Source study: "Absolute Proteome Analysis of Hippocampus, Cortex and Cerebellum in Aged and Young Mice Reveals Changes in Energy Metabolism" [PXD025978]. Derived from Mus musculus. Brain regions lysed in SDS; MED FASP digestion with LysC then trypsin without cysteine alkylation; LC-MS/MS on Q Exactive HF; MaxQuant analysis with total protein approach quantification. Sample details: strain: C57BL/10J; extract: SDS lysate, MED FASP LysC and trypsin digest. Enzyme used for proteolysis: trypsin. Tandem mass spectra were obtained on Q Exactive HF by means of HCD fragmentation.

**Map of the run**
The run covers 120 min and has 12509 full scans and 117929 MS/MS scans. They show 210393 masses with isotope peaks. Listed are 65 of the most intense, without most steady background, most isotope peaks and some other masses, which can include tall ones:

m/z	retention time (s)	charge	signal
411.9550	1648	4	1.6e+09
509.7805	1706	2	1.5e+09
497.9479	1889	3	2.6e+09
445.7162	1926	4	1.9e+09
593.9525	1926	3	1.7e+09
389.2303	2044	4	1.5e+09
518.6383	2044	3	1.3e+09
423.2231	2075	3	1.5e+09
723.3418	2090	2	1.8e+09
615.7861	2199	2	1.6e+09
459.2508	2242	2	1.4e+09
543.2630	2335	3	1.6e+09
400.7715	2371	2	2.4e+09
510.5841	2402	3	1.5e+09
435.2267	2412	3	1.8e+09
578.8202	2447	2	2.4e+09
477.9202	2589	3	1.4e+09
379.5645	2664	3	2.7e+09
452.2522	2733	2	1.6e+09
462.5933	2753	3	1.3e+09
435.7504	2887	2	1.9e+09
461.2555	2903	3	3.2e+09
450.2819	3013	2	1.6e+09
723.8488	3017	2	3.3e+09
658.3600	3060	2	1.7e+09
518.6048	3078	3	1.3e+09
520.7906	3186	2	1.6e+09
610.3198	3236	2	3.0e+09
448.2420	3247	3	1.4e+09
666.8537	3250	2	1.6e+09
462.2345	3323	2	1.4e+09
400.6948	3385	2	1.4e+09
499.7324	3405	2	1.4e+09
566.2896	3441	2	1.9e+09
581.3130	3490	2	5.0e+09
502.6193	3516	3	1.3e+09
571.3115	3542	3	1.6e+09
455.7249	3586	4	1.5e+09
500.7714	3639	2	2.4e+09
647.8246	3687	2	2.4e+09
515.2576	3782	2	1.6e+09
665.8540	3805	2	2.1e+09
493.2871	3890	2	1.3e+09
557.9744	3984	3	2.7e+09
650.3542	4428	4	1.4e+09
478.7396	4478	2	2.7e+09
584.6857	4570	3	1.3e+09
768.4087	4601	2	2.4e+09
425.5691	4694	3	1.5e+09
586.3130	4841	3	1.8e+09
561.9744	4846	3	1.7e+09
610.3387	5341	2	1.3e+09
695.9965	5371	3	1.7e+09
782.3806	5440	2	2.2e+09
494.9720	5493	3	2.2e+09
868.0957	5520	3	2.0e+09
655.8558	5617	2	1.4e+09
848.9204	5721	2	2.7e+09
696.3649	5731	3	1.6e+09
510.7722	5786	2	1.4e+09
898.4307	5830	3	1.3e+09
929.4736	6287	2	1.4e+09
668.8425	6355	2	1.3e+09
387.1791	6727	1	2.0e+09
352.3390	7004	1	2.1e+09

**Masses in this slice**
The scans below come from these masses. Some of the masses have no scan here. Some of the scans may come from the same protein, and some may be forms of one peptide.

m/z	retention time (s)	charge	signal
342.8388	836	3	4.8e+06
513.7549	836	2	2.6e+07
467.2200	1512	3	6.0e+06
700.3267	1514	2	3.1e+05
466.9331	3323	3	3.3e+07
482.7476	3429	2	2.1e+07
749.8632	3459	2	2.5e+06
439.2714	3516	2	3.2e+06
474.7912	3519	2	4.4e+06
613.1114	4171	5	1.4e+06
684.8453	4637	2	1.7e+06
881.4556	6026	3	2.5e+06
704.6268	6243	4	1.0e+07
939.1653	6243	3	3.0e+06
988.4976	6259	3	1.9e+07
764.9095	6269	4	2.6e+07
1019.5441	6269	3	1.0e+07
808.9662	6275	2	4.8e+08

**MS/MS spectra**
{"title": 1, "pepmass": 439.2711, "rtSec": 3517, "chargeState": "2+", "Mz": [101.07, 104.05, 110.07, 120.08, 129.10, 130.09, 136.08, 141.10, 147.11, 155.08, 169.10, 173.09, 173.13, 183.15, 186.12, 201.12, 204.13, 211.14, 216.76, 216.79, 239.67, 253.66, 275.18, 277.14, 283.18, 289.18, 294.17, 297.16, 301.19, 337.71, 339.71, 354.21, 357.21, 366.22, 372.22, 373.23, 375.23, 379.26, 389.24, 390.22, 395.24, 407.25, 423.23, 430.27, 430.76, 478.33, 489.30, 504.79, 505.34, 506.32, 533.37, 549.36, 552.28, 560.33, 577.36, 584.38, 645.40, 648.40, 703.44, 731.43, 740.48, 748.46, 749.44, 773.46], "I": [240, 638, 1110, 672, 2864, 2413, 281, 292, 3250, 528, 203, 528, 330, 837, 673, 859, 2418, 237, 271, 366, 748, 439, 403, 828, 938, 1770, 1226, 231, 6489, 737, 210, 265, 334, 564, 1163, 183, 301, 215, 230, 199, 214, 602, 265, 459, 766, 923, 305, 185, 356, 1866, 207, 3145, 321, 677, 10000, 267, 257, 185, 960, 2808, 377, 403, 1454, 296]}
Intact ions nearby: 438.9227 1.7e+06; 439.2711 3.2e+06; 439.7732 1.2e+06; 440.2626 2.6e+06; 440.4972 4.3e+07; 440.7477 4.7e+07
Likeliest peptide: HRIVAPGK
Reliability: high, 99%
Peak assignments:
110.07,imm(H)
129.10,y(1)-18
130.09,y(1)-17
141.10,internal-AP-28
147.11,y(1)
155.08,internal-PG
169.10,internal-AP
186.12,y(2)-18
204.13,y(2)
253.66,b(4)^2
277.14,b(2)-17
283.18,y(3)-18
289.18,b(5)^2
294.17,b(2)
301.19,y(3)
337.71,b(6)^2
354.21,y(4)-18
357.21,b(7)-18^2
366.22,b(7)^2
372.22,y(4)
379.26,a(3)
389.24,b(3)-18
390.22,b(3)-17
407.25,b(3)
430.27,prec-18^2
430.76,prec-17^2
478.33,a(4)
489.30,b(4)-17
506.32,b(4)
549.36,a(5)
560.33,b(5)-17
577.36,b(5)
584.38,y(6)
703.44,a(7)
731.43,b(7)
740.48,y(7)

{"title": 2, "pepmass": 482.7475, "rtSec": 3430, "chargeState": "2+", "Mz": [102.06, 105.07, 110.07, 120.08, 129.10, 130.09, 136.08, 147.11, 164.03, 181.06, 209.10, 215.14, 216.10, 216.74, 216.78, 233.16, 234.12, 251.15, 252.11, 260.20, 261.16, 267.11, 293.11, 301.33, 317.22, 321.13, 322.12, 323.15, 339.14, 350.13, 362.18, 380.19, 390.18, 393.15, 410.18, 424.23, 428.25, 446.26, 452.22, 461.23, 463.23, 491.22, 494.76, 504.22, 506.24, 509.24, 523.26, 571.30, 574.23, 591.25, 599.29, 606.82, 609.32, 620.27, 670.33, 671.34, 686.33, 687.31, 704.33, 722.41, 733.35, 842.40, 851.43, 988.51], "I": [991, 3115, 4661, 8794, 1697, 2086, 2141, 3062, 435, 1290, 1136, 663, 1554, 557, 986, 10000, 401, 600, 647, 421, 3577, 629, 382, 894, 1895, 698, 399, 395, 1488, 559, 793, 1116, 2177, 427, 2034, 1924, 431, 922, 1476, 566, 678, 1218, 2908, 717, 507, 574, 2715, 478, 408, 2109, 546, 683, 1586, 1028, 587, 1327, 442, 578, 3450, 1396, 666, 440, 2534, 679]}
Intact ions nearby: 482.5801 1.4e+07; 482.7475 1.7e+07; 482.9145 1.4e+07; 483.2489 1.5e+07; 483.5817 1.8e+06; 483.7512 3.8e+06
Likeliest peptide: LFISNHAY
Reliability: high, 98%
Peak assignments:
110.07,imm(H)
120.08,imm(F)
136.08,imm(Y)
209.10,internal-HA
233.16,a(2)
252.11,internal-NH
261.16,b(2)
321.13,internal-SNH-18
323.15,internal-NHA
339.14,internal-SNH
390.18,y(3)
410.18,internal-SNHA
452.22,internal-ISNH
504.22,y(4)
591.25,y(5)
686.33,y(6)-18
687.31,y(6)-17
704.33,y(6)

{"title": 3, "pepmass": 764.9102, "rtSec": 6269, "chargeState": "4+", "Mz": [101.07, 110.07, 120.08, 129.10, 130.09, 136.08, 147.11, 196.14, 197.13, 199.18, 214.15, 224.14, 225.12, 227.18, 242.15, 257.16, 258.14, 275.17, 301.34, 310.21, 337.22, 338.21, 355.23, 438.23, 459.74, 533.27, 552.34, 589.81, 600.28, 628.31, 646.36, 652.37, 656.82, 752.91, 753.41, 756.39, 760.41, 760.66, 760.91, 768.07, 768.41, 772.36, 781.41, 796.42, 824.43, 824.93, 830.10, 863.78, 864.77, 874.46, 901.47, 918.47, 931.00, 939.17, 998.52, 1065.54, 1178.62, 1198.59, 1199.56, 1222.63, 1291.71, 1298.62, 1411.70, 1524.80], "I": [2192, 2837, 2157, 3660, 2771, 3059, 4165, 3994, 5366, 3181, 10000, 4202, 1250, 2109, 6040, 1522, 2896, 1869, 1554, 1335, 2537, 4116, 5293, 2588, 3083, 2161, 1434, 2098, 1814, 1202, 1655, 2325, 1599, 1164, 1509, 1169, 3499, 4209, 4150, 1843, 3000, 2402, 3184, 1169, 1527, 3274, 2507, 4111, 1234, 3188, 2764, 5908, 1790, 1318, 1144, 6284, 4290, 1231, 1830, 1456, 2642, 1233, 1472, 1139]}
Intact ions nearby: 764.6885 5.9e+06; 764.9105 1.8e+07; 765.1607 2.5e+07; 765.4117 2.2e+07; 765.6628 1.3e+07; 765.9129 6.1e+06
Likeliest peptide: QLLLTADDRVNPCIGGVILFHETLYQK
Reliability: high, 99%
Peak assignments:
101.07,a(1)
110.07,imm(H)
120.08,imm(F)
129.10,y(1)-18
130.09,y(1)-17
136.08,imm(Y)
147.11,y(1)
199.18,internal-LL-28
214.15,a(2)
224.14,b(2)-18
225.12,b(2)-17
227.18,internal-LL
242.15,b(2)
257.16,y(2)-18
258.14,y(2)-17
275.17,y(2)
337.22,b(3)-18
338.21,b(3)-17
355.23,b(3)
438.23,y(3)
459.74,y(7)^2
533.27,y(8)^2
552.34,b(5)-17
589.81,y(9)^2
646.36,y(10)^2
652.37,y(5)
752.91,y(13)^2
753.41,y(13)^2 isotope
760.41,prec-18^4
760.66,prec-17^4
760.91,prec-17^4 isotope
768.07,y(20)^3
768.41,b(14)-17^2
781.41,y(6)
796.42,b(15)-18^2
824.93,b(16)-18^2
830.10,y(22)^3
863.78,y(23)^3
874.46,b(17)-18^2
901.47,y(24)^3
918.47,y(7)
931.00,b(18)-18^2
939.17,y(25)^3
1065.54,y(8)
1178.62,y(9)
1222.63,b(11)-17
1291.71,y(10)

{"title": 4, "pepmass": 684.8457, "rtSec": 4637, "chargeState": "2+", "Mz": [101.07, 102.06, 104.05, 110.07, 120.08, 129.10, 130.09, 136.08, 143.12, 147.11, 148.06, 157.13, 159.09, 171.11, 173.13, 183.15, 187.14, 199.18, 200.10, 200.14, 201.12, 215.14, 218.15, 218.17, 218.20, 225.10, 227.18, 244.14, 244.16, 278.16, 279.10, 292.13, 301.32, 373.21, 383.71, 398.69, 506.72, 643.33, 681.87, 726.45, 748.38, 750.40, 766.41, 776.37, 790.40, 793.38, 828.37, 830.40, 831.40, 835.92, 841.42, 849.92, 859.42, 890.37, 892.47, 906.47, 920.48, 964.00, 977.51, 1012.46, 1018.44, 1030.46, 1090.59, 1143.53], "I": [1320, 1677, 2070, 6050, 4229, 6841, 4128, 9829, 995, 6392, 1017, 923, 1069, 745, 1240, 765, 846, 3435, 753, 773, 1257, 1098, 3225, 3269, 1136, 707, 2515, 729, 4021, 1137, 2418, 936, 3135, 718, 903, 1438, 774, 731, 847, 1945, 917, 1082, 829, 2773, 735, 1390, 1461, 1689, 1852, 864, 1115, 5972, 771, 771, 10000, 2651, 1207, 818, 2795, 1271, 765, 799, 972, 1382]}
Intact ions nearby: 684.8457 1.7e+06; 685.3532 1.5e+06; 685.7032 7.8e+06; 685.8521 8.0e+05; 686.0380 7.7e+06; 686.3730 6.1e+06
Likeliest peptide: IGEHTPSALAIME
Reliability: medium, 75%
Next best: something else, very low, 25%
Peak assignments:
102.06,imm(E)
104.05,imm(M)
110.07,imm(H)
143.12,a(2)
148.06,y(1)
171.11,b(2)
279.10,y(2)
793.38,b(8)
906.47,b(9)
977.51,b(10)
1090.59,b(11)

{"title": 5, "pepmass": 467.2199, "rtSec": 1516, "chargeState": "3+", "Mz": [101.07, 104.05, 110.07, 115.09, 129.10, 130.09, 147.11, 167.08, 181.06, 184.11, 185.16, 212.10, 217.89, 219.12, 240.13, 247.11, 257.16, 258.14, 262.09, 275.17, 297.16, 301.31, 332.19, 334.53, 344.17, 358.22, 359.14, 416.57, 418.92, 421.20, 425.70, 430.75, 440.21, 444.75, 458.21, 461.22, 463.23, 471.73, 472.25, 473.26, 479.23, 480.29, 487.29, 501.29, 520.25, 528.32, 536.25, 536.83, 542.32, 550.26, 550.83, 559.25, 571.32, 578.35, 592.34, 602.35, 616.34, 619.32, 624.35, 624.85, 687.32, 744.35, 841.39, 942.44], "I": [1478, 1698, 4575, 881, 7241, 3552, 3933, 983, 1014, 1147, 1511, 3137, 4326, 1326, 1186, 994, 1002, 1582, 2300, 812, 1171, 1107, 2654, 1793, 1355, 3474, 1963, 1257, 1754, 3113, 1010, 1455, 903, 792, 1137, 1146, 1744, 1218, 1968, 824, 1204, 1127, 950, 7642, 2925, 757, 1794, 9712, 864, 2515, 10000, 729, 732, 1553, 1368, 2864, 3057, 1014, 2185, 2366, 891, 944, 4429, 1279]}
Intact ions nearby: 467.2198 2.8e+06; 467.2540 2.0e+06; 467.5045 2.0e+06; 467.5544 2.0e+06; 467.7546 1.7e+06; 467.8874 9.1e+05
Likeliest peptide: PNM(+15.99)VTPGHACTQK
Reliability: high, 99%
Peak assignments:
101.07,imm(Q)
104.05,imm(M)
110.07,imm(H)
129.10,y(1)-18
130.09,y(1)-17
147.11,y(1)
184.11,a(2)
212.10,b(2)
257.16,y(2)-18
258.14,y(2)-17
275.17,y(2)
344.17,y(6)^2
359.14,b(3)
421.20,y(8)^2
425.70,b(8)^2
458.21,b(4)
461.22,b(9)^2
471.73,y(9)^2
479.23,y(4)
550.26,y(5)
559.25,b(5)
687.32,y(6)
744.35,y(7)
841.39,y(8)
942.44,y(9)

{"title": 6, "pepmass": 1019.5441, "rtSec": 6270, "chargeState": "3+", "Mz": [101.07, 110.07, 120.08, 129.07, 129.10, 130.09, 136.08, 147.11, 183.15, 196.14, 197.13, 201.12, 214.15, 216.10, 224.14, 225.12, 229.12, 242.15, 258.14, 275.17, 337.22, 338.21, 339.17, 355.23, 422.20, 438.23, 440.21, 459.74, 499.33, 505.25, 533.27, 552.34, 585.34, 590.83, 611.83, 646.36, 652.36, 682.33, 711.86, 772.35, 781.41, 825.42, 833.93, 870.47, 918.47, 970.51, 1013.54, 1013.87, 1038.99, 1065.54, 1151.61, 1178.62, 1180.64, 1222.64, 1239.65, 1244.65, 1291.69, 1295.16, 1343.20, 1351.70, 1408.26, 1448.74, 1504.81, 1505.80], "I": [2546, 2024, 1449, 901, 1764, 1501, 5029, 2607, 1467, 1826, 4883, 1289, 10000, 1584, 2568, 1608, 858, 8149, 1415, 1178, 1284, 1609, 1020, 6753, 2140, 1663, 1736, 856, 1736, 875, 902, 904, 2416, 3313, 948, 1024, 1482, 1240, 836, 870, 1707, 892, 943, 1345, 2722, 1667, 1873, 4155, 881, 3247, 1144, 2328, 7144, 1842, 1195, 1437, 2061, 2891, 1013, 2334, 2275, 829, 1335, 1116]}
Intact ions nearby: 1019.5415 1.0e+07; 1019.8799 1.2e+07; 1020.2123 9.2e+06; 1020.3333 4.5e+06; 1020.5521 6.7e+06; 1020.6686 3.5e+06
The same neutral mass as scan 3, at another charge and at about the same time. Shared peaks include that scan's y(5), y(6), y(7), y(7)^2, y(8), y(8)^2, y(9) and y(10)^2.
Likeliest peptide: QLLLTADDRVNPCIGGVILFHETLYQK
Reliability: high, 99%
Peak assignments:
101.07,a(1)
110.07,imm(H)
120.08,imm(F)
129.10,y(1)-18
130.09,y(1)-17
136.08,imm(Y)
147.11,y(1)
214.15,a(2)
224.14,b(2)-18
225.12,b(2)-17
242.15,b(2)
258.14,y(2)-17
275.17,y(2)
337.22,b(3)-18
338.21,b(3)-17
355.23,b(3)
438.23,y(3)
459.74,y(7)^2
533.27,y(8)^2
552.34,b(5)-17
611.83,b(11)-17^2
646.36,y(10)^2
652.36,y(5)
711.86,b(13)-17^2
781.41,y(6)
825.42,b(16)-17^2
833.93,b(16)^2
918.47,y(7)
1013.54,prec-18^3
1013.87,prec-17^3
1065.54,y(8)
1151.61,y(20)^2
1178.62,y(9)
1222.64,b(11)-17
1244.65,y(22)^2
1295.16,y(23)^2
1351.70,y(24)^2
1504.81,y(13)

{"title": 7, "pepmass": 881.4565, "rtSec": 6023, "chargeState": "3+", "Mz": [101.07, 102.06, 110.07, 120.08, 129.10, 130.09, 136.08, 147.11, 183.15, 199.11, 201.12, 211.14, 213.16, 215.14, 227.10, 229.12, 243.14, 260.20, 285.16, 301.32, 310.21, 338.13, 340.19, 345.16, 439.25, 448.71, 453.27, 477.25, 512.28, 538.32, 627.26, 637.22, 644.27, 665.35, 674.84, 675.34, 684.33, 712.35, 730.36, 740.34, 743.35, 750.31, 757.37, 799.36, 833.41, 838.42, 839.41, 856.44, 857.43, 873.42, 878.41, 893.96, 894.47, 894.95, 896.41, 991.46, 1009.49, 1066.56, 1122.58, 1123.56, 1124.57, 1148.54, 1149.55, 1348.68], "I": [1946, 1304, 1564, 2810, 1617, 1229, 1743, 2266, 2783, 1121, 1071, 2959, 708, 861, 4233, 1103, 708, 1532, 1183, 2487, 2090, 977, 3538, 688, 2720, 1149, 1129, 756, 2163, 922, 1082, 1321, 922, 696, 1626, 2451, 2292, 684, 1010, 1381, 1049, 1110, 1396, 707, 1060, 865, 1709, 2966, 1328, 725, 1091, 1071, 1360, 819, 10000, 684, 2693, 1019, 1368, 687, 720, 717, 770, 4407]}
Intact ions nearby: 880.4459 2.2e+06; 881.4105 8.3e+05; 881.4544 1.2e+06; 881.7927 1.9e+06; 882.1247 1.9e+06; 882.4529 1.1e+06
Likeliest peptide: ICQQNGIVPIVEPEILPDGDHDLK
Reliability: high, 99%
Peak assignments:
101.07,imm(Q)
102.06,imm(E)
110.07,imm(H)
129.10,y(1)-18
130.09,y(1)-17
147.11,y(1)
183.15,internal-PI-28
199.11,internal-EP-28
201.12,internal-VE-28
211.14,internal-PI
213.16,internal-IV
215.14,internal-EI-28
227.10,internal-EP
229.12,internal-VE
243.14,internal-EI
260.20,y(2)
285.16,internal-NGI
310.21,internal-IVP
340.19,internal-PEI
345.16,b(3)
439.25,internal-PIVE
448.71,y(8)^2
453.27,internal-PEIL
512.28,y(4)
627.26,b(6)-17
637.22,internal-PDGDHD
644.27,b(6)
665.35,internal-PIVEPE
674.84,y(12)^2
675.34,y(12)^2 isotope
684.33,y(6)
730.36,y(13)-18^2
740.34,b(7)-17
757.37,b(7)
799.36,y(7)
838.42,b(8)-18
839.41,b(8)-17
856.44,b(8)
878.41,y(8)-18
893.96,y(16)^2
894.47,y(16)^2 isotope
896.41,y(8)
1009.49,y(9)
1066.56,b(10)
1122.58,y(10)
1348.68,y(12)

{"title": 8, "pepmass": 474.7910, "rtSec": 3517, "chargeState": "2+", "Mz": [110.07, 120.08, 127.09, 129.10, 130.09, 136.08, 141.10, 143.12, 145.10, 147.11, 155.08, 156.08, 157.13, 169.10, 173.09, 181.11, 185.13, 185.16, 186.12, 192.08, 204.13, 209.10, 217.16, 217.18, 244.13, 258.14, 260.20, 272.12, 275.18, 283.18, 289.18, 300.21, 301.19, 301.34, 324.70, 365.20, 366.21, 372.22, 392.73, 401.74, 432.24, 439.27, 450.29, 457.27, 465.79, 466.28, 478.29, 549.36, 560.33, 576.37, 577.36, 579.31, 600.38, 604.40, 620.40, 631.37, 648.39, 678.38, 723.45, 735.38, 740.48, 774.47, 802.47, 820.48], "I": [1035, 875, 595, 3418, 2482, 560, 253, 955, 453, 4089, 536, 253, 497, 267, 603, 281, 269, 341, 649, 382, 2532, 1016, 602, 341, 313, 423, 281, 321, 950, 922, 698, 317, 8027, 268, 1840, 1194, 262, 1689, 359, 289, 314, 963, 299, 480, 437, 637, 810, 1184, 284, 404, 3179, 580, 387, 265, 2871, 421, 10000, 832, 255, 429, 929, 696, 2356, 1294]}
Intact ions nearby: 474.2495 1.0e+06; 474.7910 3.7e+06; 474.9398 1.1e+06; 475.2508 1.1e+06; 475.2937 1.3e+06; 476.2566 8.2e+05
Compared with scan 1, this peptide measures about 71.04 Da heavier. The peaks in common include that scan's y(1), y(2), y(3), y(4) and y(7). Shifted by that mass, divided by the ion's charge: that scan's b(2) to 365.20 (b(3) here), b(3) to 478.29 (b(4) here), b(4) to 577.36 (b(5) here), b(4)^2 to 289.18 (b(5)^2 here), b(5) to 648.39 (b(6) here).
Likeliest peptide: AHRIVAPGK
Reliability: high, 99%
Peak assignments:
110.07,imm(H)
127.09,internal-PG-28
129.10,y(1)-18
130.09,y(1)-17
141.10,internal-AP-28
147.11,y(1)
155.08,internal-PG
169.10,internal-AP
181.11,a(2)
186.12,y(2)-18
204.13,y(2)
209.10,b(2)
283.18,y(3)-18
289.18,b(5)^2
301.19,y(3)
324.70,b(6)^2
365.20,b(3)
372.22,y(4)
392.73,b(8)-18^2
401.74,b(8)^2
439.27,y(8)^2
450.29,a(4)
465.79,prec-18^2
466.28,prec-17^2
478.29,b(4)
549.36,a(5)
560.33,b(5)-17
577.36,b(5)
620.40,a(6)
631.37,b(6)-17
648.39,b(6)
723.45,y(7)-17
740.48,y(7)
774.47,a(8)
802.47,b(8)

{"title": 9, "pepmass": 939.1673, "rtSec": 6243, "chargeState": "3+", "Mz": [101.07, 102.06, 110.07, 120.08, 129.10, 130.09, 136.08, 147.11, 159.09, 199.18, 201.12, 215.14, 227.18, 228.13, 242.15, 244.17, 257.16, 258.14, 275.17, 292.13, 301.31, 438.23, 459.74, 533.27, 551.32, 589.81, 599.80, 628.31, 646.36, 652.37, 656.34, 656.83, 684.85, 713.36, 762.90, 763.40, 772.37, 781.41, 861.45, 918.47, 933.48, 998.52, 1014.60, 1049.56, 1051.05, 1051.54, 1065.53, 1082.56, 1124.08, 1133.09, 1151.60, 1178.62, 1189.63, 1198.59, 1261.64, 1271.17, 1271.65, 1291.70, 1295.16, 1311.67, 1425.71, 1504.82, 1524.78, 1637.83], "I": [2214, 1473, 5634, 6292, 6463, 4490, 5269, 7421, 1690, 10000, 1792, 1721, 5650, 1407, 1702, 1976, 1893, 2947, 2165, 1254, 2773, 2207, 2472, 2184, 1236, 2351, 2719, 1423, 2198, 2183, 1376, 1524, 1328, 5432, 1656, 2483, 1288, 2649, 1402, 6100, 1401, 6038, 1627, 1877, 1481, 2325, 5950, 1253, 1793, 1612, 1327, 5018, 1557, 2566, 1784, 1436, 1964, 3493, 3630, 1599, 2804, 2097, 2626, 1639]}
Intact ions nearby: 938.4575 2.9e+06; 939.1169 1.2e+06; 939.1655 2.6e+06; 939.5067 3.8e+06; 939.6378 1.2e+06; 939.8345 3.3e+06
Against scan 6, this peptide measures about 241.13 Da lighter. Recurring here: that scan's y(7)^2, y(8), y(8)^2, y(9), y(10)^2, y(13), y(20)^2 and y(23)^2. Shifted by that mass, divided by the ion's charge: that scan's b(16)^2 to 713.36 (b(14)^2 here).
Likeliest peptide: LLTADDRVNPCIGGVILFHETLYQK
Reliability: high, 99%
Peak assignments:
101.07,imm(Q)
102.06,imm(E)
110.07,imm(H)
120.08,imm(F)
129.10,y(1)-18
130.09,y(1)-17
136.08,imm(Y)
147.11,y(1)
199.18,a(2)
215.14,internal-LT
227.18,b(2)
228.13,internal-IGG
257.16,y(2)-18
258.14,y(2)-17
275.17,y(2)
292.13,internal-YQ
438.23,y(3)
459.74,y(7)^2
533.27,y(8)^2
551.32,y(4)
589.81,y(9)^2
599.80,b(11)^2
646.36,y(10)^2
652.37,y(5)
656.34,b(12)^2
684.85,b(13)^2
713.36,b(14)^2
762.90,b(15)^2
763.40,y(6)-18
781.41,y(6)
918.47,y(7)
933.48,prec-17^3
998.52,b(9)
1065.53,y(8)
1082.56,b(20)^2
1124.08,b(21)-18^2
1133.09,b(21)^2
1151.60,y(20)^2
1178.62,y(9)
1189.63,b(22)^2
1198.59,b(11)
1271.17,b(23)^2
1291.70,y(10)
1295.16,y(23)^2
1311.67,b(12)
1425.71,b(14)
1504.82,y(13)
1524.78,b(15)

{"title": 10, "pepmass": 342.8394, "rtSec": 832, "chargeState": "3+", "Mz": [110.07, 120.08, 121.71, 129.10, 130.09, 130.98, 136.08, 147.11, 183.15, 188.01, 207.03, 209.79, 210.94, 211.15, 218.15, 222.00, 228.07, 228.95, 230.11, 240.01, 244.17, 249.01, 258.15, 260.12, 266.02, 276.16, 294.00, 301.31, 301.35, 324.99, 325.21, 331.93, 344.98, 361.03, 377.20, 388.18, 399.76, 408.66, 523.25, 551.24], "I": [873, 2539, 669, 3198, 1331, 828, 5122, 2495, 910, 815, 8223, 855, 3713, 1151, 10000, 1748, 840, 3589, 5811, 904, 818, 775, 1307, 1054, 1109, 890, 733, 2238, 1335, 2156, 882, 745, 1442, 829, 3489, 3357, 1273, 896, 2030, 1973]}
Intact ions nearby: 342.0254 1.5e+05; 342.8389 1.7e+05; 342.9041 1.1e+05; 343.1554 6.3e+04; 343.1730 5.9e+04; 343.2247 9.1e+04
Likeliest peptide: RCQYVTEK
Reliability: high, 99%
Peak assignments:
129.10,y(1)-18
130.09,y(1)-17
136.08,imm(Y)
147.11,y(1)
258.15,y(2)-18
260.12,b(2)
276.16,y(2)
377.20,y(3)
388.18,b(3)
523.25,a(4)
551.24,b(4)

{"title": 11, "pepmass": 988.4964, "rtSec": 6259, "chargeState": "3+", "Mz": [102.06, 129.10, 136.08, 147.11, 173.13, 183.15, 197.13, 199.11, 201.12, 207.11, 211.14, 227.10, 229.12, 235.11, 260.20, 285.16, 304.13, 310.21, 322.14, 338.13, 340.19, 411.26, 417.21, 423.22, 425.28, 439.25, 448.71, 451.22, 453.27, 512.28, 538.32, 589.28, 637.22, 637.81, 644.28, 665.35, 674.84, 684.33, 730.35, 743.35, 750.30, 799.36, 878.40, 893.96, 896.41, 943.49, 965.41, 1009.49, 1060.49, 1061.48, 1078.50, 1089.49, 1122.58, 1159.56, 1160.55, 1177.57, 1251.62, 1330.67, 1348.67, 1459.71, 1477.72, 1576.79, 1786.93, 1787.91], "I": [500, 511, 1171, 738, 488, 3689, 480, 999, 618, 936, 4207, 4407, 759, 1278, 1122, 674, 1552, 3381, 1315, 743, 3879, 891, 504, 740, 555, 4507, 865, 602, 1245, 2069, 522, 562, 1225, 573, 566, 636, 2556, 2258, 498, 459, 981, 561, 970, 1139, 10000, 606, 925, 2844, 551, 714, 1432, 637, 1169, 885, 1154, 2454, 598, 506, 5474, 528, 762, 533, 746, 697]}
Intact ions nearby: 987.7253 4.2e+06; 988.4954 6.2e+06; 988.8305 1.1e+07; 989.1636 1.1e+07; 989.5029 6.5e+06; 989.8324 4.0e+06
Relative to scan 7, this peptide measures about 321.12 Da heavier. Recurring here: scan 7's y(7), y(8), y(8)^2, y(9), y(10), y(12), y(12)^2 and y(16)^2. Shifted by that mass: scan 7's b(6) to 965.41 (b(9) here), b(7) to 1078.50 (b(10) here), b(8) to 1177.57 (b(11) here).
Likeliest peptide: YASICQQNGIVPIVEPEILPDGDHDLK
Reliability: high, 99%
Peak assignments:
102.06,imm(E)
129.10,y(1)-18
136.08,imm(Y)
147.11,y(1)
173.13,internal-SI-28
183.15,internal-PI-28
197.13,internal-VP
199.11,internal-EP-28
201.12,internal-SI
207.11,a(2)
211.14,internal-PI
227.10,internal-EP
229.12,internal-VE
235.11,b(2)
260.20,y(2)
285.16,internal-NGI
304.13,b(3)-18
310.21,internal-IVP
322.14,b(3)
340.19,internal-PEI
417.21,b(4)-18
439.25,internal-PIVE
448.71,y(8)^2
453.27,internal-PEIL
512.28,y(4)
637.22,internal-PDGDHD
665.35,internal-PIVEPE
674.84,y(12)^2
684.33,y(6)
730.35,y(13)-18^2
799.36,y(7)
878.40,y(8)-18
893.96,y(16)^2
896.41,y(8)
943.49,y(17)^2
965.41,b(9)
1009.49,y(9)
1060.49,b(10)-18
1061.48,b(10)-17
1078.50,b(10)
1122.58,y(10)
1159.56,b(11)-18
1160.55,b(11)-17
1177.57,b(11)
1251.62,y(11)
1330.67,y(12)-18
1348.67,y(12)
1459.71,y(13)-18
1477.72,y(13)
1576.79,y(14)
1786.93,y(16)

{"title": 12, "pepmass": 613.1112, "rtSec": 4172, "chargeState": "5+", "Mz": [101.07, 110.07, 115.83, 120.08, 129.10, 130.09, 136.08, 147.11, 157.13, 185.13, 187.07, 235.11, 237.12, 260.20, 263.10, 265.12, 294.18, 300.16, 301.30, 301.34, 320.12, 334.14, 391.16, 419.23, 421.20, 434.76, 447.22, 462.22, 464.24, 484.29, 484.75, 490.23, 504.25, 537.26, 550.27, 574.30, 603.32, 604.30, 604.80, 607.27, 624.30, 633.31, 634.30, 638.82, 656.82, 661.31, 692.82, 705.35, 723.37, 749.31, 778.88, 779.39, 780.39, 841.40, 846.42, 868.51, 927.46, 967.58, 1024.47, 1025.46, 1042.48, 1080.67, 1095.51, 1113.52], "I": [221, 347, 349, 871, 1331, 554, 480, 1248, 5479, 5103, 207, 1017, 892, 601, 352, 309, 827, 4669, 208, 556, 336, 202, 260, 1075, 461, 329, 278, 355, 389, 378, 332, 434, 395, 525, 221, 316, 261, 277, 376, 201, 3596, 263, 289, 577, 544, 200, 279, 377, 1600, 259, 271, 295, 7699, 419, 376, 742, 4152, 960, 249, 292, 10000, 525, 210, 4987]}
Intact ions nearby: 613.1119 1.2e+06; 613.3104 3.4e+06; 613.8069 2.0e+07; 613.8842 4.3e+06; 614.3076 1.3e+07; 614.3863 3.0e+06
Against scan 5, this peptide measures about 1661.88 Da heavier. Recurring here: scan 5's y(1), y(5), y(8) and y(8)^2.
Likeliest peptide: ALSDHHVYLEGTLLKPN(+0.98)MVTPGHACTQK
Reliability: low, 60%
Next best: something else, low, 40%
Peak assignments:
101.07,imm(Q)
110.07,imm(H)
129.10,y(1)-18
130.09,y(1)-17
136.08,imm(Y)
147.11,y(1)
157.13,a(2)
185.13,b(2)
300.16,internal-LEG
421.20,y(8)^2
462.22,b(8)^2
550.27,y(5)
633.31,a(6)
661.31,b(6)
692.82,y(13)^2
841.40,y(8)

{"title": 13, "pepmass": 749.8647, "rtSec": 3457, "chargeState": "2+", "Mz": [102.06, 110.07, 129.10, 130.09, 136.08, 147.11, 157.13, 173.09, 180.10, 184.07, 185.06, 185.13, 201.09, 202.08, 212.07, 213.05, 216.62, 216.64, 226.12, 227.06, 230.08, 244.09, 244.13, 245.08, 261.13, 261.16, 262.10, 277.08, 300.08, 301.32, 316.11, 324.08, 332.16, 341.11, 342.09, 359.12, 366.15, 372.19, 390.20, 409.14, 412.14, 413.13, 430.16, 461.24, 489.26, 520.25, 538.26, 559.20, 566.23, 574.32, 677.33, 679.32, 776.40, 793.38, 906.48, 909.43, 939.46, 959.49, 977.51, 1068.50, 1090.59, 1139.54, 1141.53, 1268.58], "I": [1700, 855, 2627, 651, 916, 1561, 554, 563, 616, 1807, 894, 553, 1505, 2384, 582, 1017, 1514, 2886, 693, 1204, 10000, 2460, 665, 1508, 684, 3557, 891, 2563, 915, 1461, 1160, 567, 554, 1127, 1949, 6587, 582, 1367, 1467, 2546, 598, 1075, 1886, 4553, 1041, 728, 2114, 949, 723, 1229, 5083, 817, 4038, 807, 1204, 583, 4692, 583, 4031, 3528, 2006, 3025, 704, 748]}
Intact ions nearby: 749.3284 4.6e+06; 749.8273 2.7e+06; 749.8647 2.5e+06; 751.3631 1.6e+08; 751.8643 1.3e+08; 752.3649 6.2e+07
Likeliest peptide: IGEHTPSALAIM(+15.99)EN
Reliability: fairly high, 90%
Peak assignments:
102.06,imm(E)
110.07,imm(H)
244.09,y(2)-18
245.08,y(2)-17
262.10,y(2)
409.14,y(3)
489.26,b(10)^2
520.25,b(5)-18
538.26,b(5)
793.38,b(8)
906.48,b(9)
977.51,b(10)
1090.59,b(11)

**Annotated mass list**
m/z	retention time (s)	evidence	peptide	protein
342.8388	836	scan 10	RCQYVTEK	Aldoa (or a close relative)
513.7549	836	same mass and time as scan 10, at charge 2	RCQYVTEK	Aldoa (or a close relative)
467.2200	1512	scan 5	PNM(+15.99)VTPGHACTQK	Aldoa
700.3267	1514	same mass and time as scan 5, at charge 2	PNM(+15.99)VTPGHACTQK	Aldoa
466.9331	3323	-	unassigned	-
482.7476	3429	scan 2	LFISNHAY	Aldoa
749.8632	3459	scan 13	IGEHTPSALAIM(+15.99)EN	Aldoa
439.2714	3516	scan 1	HRIVAPGK	Aldoa
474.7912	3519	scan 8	AHRIVAPGK	Aldoa
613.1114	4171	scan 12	ALSDHHVYLEGTLLKPN(+0.98)MVTPGHACTQK (uncertain)	Aldoa, if the peptide is right
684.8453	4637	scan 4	IGEHTPSALAIME (uncertain)	Aldoa, if the peptide is right
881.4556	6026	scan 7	ICQQNGIVPIVEPEILPDGDHDLK	Aldoa (or a close relative)
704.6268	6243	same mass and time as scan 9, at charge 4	LLTADDRVNPCIGGVILFHETLYQK	Aldoa
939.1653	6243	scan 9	LLTADDRVNPCIGGVILFHETLYQK	Aldoa
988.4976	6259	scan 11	YASICQQNGIVPIVEPEILPDGDHDLK	Aldoa (or a close relative)
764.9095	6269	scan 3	QLLLTADDRVNPCIGGVILFHETLYQK	Aldoa
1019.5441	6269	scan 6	QLLLTADDRVNPCIGGVILFHETLYQK	Aldoa
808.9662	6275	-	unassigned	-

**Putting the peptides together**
- Scans 1, 2, 3, 5, 6, 7, 8, 9, 10, 11 and 13: 10 peptides of Fructose-bisphosphate aldolase A (Aldoa, P05064). These scans cover residues 20-28, 61-87, 154-167, 174-208, 231-243 and 357-364 of its 364 residues. 3 of the peptides could also come from a close relative. Scans 4 and 12 may belong here too.